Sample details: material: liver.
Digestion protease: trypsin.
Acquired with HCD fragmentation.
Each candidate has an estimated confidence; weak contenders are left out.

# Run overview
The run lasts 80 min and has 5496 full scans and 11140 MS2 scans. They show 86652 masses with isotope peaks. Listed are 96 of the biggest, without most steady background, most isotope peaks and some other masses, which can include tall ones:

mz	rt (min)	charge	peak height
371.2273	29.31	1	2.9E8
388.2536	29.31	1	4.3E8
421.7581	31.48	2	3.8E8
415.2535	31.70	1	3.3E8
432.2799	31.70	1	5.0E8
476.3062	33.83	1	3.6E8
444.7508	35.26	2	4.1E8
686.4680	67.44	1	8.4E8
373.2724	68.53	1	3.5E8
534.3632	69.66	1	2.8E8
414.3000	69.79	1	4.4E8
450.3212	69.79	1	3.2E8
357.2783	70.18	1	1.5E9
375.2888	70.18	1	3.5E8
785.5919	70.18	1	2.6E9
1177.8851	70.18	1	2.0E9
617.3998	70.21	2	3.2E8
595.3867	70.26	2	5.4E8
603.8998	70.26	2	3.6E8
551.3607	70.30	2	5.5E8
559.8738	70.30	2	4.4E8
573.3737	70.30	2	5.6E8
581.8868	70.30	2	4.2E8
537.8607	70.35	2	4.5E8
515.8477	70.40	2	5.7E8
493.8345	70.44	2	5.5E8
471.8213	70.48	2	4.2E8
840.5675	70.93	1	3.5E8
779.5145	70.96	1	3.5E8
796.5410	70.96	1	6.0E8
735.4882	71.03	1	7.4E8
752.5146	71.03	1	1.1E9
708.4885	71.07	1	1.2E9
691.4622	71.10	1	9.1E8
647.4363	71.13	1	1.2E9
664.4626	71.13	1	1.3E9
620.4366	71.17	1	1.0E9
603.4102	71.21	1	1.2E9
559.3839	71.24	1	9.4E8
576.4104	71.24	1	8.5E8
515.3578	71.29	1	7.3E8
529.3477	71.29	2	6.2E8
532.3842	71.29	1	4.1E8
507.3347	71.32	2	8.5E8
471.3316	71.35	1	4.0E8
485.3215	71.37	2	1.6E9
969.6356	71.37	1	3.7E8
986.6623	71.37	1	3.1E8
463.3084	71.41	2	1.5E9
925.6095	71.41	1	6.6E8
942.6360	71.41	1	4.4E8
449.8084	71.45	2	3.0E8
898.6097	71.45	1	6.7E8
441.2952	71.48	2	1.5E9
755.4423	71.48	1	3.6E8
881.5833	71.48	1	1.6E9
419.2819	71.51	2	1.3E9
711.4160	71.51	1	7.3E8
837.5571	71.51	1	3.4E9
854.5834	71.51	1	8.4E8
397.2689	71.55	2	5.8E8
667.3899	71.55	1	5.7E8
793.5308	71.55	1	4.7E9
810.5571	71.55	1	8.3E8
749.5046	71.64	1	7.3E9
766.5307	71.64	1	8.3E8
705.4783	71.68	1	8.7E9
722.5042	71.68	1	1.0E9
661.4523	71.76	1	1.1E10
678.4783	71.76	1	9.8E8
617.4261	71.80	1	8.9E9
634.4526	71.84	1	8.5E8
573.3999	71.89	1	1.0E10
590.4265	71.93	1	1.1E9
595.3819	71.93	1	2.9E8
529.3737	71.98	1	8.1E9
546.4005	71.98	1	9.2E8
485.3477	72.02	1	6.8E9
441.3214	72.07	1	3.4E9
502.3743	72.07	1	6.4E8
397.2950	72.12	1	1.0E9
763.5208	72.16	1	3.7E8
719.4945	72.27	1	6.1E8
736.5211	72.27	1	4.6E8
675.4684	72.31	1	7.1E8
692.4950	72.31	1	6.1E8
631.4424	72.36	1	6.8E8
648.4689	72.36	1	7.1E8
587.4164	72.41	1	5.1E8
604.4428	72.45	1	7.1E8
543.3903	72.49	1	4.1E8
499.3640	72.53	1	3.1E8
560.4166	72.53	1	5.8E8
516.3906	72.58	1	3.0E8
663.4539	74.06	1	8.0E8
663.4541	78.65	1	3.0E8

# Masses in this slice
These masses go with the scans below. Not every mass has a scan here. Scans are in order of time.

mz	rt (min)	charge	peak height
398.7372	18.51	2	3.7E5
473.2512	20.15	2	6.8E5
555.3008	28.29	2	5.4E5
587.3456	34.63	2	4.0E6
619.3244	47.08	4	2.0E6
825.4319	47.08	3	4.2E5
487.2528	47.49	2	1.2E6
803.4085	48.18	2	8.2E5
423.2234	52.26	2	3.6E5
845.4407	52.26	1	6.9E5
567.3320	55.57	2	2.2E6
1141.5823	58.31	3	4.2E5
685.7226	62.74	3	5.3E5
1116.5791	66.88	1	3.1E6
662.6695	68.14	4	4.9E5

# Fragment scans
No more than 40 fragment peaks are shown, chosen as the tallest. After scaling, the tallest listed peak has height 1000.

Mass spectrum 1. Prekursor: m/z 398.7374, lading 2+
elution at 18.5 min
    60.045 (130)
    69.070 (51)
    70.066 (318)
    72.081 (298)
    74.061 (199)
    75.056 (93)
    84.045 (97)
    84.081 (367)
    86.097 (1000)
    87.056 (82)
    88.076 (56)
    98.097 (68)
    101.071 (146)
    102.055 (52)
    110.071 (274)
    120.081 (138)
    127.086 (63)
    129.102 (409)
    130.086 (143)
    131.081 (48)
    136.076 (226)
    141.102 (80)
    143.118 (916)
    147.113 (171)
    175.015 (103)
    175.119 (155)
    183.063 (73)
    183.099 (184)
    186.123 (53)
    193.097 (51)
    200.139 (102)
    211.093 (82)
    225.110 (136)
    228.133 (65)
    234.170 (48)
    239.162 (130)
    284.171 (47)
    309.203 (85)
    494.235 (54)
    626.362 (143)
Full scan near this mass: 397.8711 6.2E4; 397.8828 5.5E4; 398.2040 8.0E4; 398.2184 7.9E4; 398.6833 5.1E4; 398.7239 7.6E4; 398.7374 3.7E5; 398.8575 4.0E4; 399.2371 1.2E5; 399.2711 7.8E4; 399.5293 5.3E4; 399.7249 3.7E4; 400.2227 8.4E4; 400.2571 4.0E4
Interpreted peaks: y1 +K = 147.11; y2 +H = 284.17; y6 = 626.36; b2 +(+57.02)-IG = 228.13; y1-H2O = 129.10; y1-NH3 = 130.09; a1 = 143.12; a2 = 200.14; imm T = 74.06; imm K-NH3 = 84.08; imm L/I = 86.10; imm H = 110.07
Shortlist:
* (+57.02)-IGALTHK, probability 55%

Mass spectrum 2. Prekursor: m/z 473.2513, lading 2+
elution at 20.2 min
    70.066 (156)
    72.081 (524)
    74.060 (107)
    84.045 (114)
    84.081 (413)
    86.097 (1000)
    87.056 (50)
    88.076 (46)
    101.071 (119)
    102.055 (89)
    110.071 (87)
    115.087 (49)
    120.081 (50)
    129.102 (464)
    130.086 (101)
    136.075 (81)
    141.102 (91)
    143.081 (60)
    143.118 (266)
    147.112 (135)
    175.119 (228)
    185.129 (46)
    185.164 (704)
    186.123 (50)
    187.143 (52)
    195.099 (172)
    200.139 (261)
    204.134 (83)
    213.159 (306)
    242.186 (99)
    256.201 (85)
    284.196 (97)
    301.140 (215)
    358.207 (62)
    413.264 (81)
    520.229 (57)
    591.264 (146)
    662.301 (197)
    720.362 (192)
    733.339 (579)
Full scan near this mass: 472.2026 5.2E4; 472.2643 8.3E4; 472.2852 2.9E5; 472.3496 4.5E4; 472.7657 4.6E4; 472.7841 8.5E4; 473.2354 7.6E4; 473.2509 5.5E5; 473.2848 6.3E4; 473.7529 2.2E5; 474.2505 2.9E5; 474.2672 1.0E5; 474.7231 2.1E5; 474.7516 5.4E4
Interpreted peaks: y1 +R = 175.12; y4 +QC(+57.02)G = 520.23; y5 +A = 591.26; y6 +A = 662.30; y7 +A = 733.34; b2 +VI = 213.16; b3 +A = 284.20; a2 = 185.16; a3 = 256.20; internal-AA-CO = 115.09; internal-AA = 143.08; internal-IA = 185.13; imm V = 72.08; imm Q-NH3 = 84.05; imm L/I = 86.10; imm Q = 101.07
Shortlist:
* VIAAAQC(+57.02)GR, probability 99%

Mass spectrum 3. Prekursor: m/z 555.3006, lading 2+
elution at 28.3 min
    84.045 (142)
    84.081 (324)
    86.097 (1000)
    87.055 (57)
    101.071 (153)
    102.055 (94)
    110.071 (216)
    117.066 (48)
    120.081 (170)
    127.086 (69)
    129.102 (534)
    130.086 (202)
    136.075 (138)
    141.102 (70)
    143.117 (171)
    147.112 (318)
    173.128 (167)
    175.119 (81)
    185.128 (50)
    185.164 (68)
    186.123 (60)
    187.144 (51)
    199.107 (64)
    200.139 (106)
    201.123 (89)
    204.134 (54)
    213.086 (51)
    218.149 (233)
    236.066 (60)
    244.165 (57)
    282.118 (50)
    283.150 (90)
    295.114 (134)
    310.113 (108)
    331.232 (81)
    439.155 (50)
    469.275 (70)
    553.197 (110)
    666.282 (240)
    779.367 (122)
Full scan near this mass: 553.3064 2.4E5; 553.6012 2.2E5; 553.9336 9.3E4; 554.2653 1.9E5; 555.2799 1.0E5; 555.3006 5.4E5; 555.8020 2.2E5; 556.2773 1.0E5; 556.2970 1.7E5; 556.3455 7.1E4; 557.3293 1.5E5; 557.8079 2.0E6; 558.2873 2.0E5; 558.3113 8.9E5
Interpreted peaks: y1 +K = 147.11; y2 +A = 218.15; y3 +I = 331.23; y8^2 = 469.28; b2 +(+57.02)-DH = 310.11; b3 +E = 439.16; b4 +N = 553.20; b5 +I = 666.28; b6 +I = 779.37; y1-H2O = 129.10; y1-NH3 = 130.09; y2-H2O = 200.14; y2-NH3 = 201.12; a2 = 282.12; internal-IA = 185.13; imm E-H2O = 84.05; imm K-NH3 = 84.08; imm L/I = 86.10; imm N = 87.06; imm E = 102.06; imm H = 110.07
Shortlist:
* (+57.02)-DHENIIIAK, probability 85%

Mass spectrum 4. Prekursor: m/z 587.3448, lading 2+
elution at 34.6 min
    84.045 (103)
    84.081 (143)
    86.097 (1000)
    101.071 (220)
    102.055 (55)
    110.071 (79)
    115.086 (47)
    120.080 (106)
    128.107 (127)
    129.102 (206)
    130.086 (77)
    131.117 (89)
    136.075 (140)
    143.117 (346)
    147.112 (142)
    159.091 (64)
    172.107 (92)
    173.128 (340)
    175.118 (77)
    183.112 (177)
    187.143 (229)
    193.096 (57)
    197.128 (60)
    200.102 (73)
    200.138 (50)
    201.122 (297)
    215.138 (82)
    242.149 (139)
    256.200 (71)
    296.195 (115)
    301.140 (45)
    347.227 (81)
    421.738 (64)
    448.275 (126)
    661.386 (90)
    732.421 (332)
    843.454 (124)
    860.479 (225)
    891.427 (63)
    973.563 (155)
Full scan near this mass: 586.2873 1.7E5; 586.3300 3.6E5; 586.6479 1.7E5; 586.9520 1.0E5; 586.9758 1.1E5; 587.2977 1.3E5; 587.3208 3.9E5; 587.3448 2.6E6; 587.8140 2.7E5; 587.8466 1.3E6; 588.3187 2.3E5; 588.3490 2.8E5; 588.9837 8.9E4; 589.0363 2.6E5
Interpreted peaks: y1 +K = 147.11; y3 +SI = 347.23; y4 +T = 448.28; y6 +NV = 661.39; y7 +A = 732.42; y8 +Q = 860.48; y9 +L = 973.56; b2 +VT = 201.12; y1-H2O = 129.10; y1-NH3 = 130.09; y8-NH3 = 843.45; y8-H2O^2 = 421.74; b2-H2O = 183.11; b3-H2O = 296.20; a2 = 173.13; internal-QA-CO = 172.11; internal-TL-CO = 187.14; internal-TL-H2O = 197.13; internal-QA = 200.10; internal-TL = 215.14; internal-LQ = 242.15; imm Q-NH3 = 84.05; imm K-NH3 = 84.08; imm L/I = 86.10; imm Q = 101.07
Shortlist:
* VTLQANVTSIK, probability 99%

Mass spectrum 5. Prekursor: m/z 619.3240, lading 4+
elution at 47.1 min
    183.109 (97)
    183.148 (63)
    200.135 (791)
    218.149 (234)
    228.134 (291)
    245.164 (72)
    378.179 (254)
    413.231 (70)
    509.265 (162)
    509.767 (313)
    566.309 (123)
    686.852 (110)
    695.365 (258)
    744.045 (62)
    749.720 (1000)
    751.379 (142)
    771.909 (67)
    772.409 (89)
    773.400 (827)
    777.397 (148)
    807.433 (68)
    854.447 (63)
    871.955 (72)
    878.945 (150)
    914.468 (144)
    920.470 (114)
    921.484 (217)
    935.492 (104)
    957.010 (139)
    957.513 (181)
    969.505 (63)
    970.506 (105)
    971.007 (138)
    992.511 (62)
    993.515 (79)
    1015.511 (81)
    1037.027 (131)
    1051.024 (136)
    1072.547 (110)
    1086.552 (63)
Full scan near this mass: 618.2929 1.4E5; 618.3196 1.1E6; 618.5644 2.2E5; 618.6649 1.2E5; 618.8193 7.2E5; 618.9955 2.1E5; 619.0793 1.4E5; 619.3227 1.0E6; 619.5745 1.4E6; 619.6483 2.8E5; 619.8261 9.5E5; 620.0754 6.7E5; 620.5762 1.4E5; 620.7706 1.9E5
Interpreted peaks: y2 +AK = 218.15; y3 +C(+57.02) = 378.18; y11^2 = 686.85; y13^2 +GL = 771.91; y14^2 +A = 807.43; y17^3 +WRQ = 695.37; y18^3 +Y = 749.72; y19^3 +A = 773.40; b2 +(+57.02)-VA = 228.13; b16^2 = 992.51; b7-H2O = 914.47; y13^2+i = 772.41
Shortlist:
* (+57.02)-VAYWRQAGLSYIRFSQIC(+57.02)AK, probability 35%

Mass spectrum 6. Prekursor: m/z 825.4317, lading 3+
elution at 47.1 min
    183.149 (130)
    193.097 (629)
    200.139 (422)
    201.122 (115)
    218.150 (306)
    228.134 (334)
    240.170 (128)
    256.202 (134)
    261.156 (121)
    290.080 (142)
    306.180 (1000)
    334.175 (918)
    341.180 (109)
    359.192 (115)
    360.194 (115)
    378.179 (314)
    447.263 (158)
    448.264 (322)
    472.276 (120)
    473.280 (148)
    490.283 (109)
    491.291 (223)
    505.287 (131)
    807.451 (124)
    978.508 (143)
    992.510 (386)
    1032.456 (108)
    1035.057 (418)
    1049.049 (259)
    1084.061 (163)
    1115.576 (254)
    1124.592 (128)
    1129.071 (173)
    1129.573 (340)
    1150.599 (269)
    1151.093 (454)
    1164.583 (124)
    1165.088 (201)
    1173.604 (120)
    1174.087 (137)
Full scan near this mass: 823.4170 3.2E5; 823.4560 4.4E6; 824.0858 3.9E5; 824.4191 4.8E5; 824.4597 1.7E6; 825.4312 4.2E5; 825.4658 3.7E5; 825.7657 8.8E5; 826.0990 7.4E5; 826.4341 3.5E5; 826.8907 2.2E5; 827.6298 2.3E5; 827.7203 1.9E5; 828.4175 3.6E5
Interpreted peaks: y2 +AK = 218.15; y3 +C(+57.02) = 378.18; b2 +(+57.02)-VA = 228.13; b16^2 = 992.51; b17^2 +I = 1049.05; b18^2 +C(+57.02) = 1129.07; b19^2 +A = 1164.58; y2-NH3 = 201.12; y18-NH3^2 = 1115.58; y19-H2O^2 = 1150.60; y19-NH3^2 = 1151.09; a2 = 200.14; b18^2+i = 1129.57; b19^2+i = 1165.09
Shortlist:
* (+57.02)-VAYWRQAGLSYIRFSQIC(+57.02)AK, probability 35%

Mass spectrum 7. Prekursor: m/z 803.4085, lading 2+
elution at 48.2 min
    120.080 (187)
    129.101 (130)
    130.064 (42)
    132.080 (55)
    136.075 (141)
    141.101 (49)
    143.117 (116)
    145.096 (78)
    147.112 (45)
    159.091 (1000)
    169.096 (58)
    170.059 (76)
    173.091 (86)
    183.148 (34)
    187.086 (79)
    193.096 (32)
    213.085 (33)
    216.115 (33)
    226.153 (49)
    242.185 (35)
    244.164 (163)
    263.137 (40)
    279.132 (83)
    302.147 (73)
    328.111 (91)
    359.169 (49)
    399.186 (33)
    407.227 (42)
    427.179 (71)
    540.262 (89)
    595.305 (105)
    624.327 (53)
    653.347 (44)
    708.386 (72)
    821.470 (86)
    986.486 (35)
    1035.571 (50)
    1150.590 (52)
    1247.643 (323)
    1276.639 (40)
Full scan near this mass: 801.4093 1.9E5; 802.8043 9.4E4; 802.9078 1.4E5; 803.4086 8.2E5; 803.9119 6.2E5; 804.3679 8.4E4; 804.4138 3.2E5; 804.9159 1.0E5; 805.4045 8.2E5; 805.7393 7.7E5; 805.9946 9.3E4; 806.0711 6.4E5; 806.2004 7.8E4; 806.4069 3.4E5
Interpreted peaks: y1 +K = 147.11; y2 +P = 244.16; y3 +Y = 407.23; y5 +ST = 595.31; y6 +I = 708.39; y7 +L = 821.47; y9 +DV = 1035.57; y10 +D = 1150.59; y11 +P = 1247.64; y11^2 = 624.33; b2 +TA = 173.09; b3 +W = 359.17; y1-H2O = 129.10; y2-H2O = 226.15; a2 = 145.10; internal-PD = 213.09; internal-PDD = 328.11; internal-PDDV = 427.18; internal-PDDVL = 540.26; internal-PDDVLI = 653.35; imm Y = 136.08; imm W = 159.09
Shortlist:
* TAWPDDVLISTYPK, probability 99%

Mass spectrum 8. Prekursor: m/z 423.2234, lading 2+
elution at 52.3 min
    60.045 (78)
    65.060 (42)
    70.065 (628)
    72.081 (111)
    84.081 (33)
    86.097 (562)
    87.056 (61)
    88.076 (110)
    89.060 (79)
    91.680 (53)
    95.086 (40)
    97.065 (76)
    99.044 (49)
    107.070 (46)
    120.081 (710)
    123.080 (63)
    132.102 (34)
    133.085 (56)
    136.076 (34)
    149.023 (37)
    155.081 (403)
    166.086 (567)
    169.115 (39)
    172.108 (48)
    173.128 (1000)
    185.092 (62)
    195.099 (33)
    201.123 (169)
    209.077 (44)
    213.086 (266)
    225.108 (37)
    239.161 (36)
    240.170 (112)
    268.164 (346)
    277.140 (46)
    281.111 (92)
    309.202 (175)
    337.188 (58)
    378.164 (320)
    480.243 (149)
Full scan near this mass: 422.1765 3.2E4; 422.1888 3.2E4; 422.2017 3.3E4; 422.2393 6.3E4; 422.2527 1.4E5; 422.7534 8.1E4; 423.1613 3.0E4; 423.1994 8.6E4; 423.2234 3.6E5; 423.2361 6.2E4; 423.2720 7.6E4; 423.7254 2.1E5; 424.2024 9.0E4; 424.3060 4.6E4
Interpreted peaks: y1 +F = 166.09; y2 +D = 281.11; y3 +P = 378.16; b2 +SL = 201.12; b4-H2O = 337.19; a1 = 60.05; a2 = 173.13; internal-PG = 155.08; internal-PD-CO = 185.09; internal-PD = 213.09; internal-LPG = 268.16; internal-PGLPD = 480.24; imm P = 70.07; imm L/I = 86.10; imm F = 120.08
Shortlist:
* SLPGLPDF, probability 90%

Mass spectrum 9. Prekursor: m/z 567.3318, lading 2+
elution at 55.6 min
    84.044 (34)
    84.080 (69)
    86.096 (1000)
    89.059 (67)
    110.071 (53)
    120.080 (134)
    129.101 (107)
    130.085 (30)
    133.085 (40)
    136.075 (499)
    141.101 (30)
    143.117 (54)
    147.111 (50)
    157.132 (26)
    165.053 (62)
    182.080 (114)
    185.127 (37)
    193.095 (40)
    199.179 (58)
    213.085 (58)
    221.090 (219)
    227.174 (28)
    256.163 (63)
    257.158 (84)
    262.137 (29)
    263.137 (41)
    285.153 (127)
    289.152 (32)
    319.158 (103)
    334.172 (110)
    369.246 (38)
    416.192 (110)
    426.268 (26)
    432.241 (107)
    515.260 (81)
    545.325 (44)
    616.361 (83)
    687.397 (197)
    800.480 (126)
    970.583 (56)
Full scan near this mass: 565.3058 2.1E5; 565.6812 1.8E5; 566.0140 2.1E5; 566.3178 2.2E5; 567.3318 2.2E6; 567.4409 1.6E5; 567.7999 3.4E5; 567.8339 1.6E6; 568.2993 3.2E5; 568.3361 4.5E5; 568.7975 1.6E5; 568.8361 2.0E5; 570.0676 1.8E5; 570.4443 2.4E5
Interpreted peaks: y1 +K = 147.11; y2 +D = 262.14; y3 +G = 319.16; y4 +L = 432.24; y5 +I = 545.33; y6 +A = 616.36; y7 +A = 687.40; y8 +L = 800.48; y10 +GL = 970.58; b2 +YG = 221.09; b3 +L = 334.17; y1-H2O = 129.10; y1-NH3 = 130.09; a2 = 193.10; internal-LA-CO = 157.13; internal-LA = 185.13; internal-LL-CO = 199.18; internal-LL = 227.17; internal-LAA = 256.16; internal-LLAA = 369.25; imm K-NH3 = 84.08; imm L/I = 86.10; imm Y = 136.08
Shortlist:
* YGLLAAILGDK, probability 99%

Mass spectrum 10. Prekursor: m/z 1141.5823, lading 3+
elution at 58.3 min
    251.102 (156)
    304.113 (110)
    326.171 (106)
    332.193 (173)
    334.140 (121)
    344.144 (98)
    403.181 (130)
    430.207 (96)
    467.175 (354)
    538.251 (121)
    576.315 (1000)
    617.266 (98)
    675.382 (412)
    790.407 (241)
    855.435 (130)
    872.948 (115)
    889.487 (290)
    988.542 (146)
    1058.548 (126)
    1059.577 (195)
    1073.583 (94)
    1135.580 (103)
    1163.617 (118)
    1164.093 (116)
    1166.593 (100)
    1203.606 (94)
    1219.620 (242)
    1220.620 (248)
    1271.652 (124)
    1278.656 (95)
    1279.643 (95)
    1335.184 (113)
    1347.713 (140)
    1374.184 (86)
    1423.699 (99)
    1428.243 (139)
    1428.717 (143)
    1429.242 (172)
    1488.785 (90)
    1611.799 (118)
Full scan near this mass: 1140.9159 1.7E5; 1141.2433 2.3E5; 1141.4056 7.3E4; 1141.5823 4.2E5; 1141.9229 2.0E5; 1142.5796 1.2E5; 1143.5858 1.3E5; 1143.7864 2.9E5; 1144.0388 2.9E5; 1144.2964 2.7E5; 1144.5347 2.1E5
Interpreted peaks: y4 = 332.19; y6 +PF = 576.32; y7 +V = 675.38; y8 +D = 790.41; y9 +V = 889.49; y10 +V = 988.54; y11 +A = 1059.58; y12 +C(+57.02) = 1219.62; y13 +K = 1347.71; y15 +TY = 1611.80; y22^2 = 1163.62; y25^2 +DEV = 1335.18; y27^2 +SV = 1428.24; b2 +YS = 251.10; b4 +TD = 467.18; b3-H2O = 334.14; internal-STD = 304.11; internal-VDE = 344.14; internal-STDV = 403.18; internal-PFGGA = 430.21; y12+i = 1220.62
Shortlist:
* YSTDVSVDEVKALASLMTYKC(+57.02)AVVDVPFGGAK as its M+2 isotope, probability 90%

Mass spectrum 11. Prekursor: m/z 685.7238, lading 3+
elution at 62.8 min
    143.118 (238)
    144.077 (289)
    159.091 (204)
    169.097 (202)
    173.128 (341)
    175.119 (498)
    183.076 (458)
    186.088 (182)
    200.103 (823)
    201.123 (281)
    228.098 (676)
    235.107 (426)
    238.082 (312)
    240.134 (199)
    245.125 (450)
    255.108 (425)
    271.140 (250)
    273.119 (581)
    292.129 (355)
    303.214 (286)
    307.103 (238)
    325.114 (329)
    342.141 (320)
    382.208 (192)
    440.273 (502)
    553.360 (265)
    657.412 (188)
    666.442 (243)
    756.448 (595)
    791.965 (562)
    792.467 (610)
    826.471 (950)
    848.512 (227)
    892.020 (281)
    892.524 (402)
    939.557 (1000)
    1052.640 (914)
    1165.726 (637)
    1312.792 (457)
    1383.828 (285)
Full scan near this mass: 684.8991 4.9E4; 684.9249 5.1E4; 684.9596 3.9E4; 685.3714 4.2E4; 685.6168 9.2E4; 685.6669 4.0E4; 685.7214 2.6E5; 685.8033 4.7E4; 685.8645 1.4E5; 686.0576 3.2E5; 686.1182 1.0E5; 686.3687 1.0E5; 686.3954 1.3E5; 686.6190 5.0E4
Interpreted peaks: y1 +R = 175.12; y2 +K = 303.21; y3 +H = 440.27; y4 +L = 553.36; y5 +L = 666.44; y6 +C(+57.02) = 826.47; y7 +L = 939.56; y8 +L = 1052.64; y9 +L = 1165.73; y10 +F = 1312.79; y11 +A = 1383.83; y13^2 +GA = 756.45; y14^2 +A = 791.97; y15^2 +L = 848.51; y16^2 +S = 892.02; b2 +(+57.02)-NT = 273.12; b2-H2O = 255.11; b3-H2O = 342.14; a1 = 144.08; a2 = 245.13; internal-SL-CO = 173.13; internal-AGA = 200.10; internal-SL = 201.12; internal-AGAA = 271.14; y14^2+i = 792.47; y16^2+i = 892.52
Shortlist:
* (+57.02)-NTSLAGAAFLLLC(+57.02)LLHKR, probability 70%

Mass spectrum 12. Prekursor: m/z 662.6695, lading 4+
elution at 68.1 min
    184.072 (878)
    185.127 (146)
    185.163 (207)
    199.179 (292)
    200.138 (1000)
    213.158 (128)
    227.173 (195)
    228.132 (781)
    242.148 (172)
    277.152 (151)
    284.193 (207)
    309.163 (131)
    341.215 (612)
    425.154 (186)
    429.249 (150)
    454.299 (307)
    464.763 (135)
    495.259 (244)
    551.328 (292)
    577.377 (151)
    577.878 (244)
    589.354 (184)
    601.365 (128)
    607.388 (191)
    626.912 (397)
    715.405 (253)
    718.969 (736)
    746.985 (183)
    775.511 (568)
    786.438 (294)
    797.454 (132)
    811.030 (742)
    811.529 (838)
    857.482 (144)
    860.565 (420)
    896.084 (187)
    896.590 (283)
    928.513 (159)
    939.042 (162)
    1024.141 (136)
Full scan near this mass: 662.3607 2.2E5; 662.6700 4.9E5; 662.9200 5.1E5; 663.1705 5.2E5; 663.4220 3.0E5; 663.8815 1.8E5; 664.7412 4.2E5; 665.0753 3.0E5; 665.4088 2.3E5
Interpreted peaks: y11^2 = 577.38; y12^2 +V = 626.91; y14^2 +LA = 718.97; y15^2 +I = 775.51; y16^2 +A = 811.03; y17^2 +V = 860.57; y18^2 +A = 896.08; y22^2 = 1024.14; b2 +(+57.02)-AV = 228.13; b3 +L = 341.22; b4 +L = 454.30; b5 +F = 601.37; b7 +GG = 715.41; b8 +A = 786.44; b9 +A = 857.48; b10 +A = 928.51; a2 = 200.14; internal-AI = 185.13; internal-VL-CO = 185.16; internal-LL-CO = 199.18; internal-VL = 213.16; internal-LL = 227.17; internal-AAV = 242.15; internal-VAI = 284.19; y16^2+i = 811.53; y18^2+i = 896.59
Shortlist:
* (+57.02)-AVLLFGGAAAVAILAVAVGVALALRRK, probability 70%

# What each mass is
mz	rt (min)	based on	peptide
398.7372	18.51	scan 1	(+57.02)-IGALTHK (uncertain)
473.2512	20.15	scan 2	VIAAAQC(+57.02)GR
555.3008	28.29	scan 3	(+57.02)-DHENIIIAK
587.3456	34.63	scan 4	VTLQANVTSIK
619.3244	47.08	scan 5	(+57.02)-VAYWRQAGLSYIRFSQIC(+57.02)AK (only a guess)
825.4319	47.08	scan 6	(+57.02)-VAYWRQAGLSYIRFSQIC(+57.02)AK (only a guess)
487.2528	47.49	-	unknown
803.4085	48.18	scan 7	TAWPDDVLISTYPK
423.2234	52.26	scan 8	SLPGLPDF
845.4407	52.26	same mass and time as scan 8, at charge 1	SLPGLPDF
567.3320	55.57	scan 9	YGLLAAILGDK
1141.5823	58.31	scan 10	YSTDVSVDEVKALASLMTYKC(+57.02)AVVDVPFGGAK as its M+2 isotope
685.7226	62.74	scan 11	(+57.02)-NTSLAGAAFLLLC(+57.02)LLHKR (uncertain)
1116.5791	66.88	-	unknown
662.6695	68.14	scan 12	(+57.02)-AVLLFGGAAAVAILAVAVGVALALRRK (uncertain)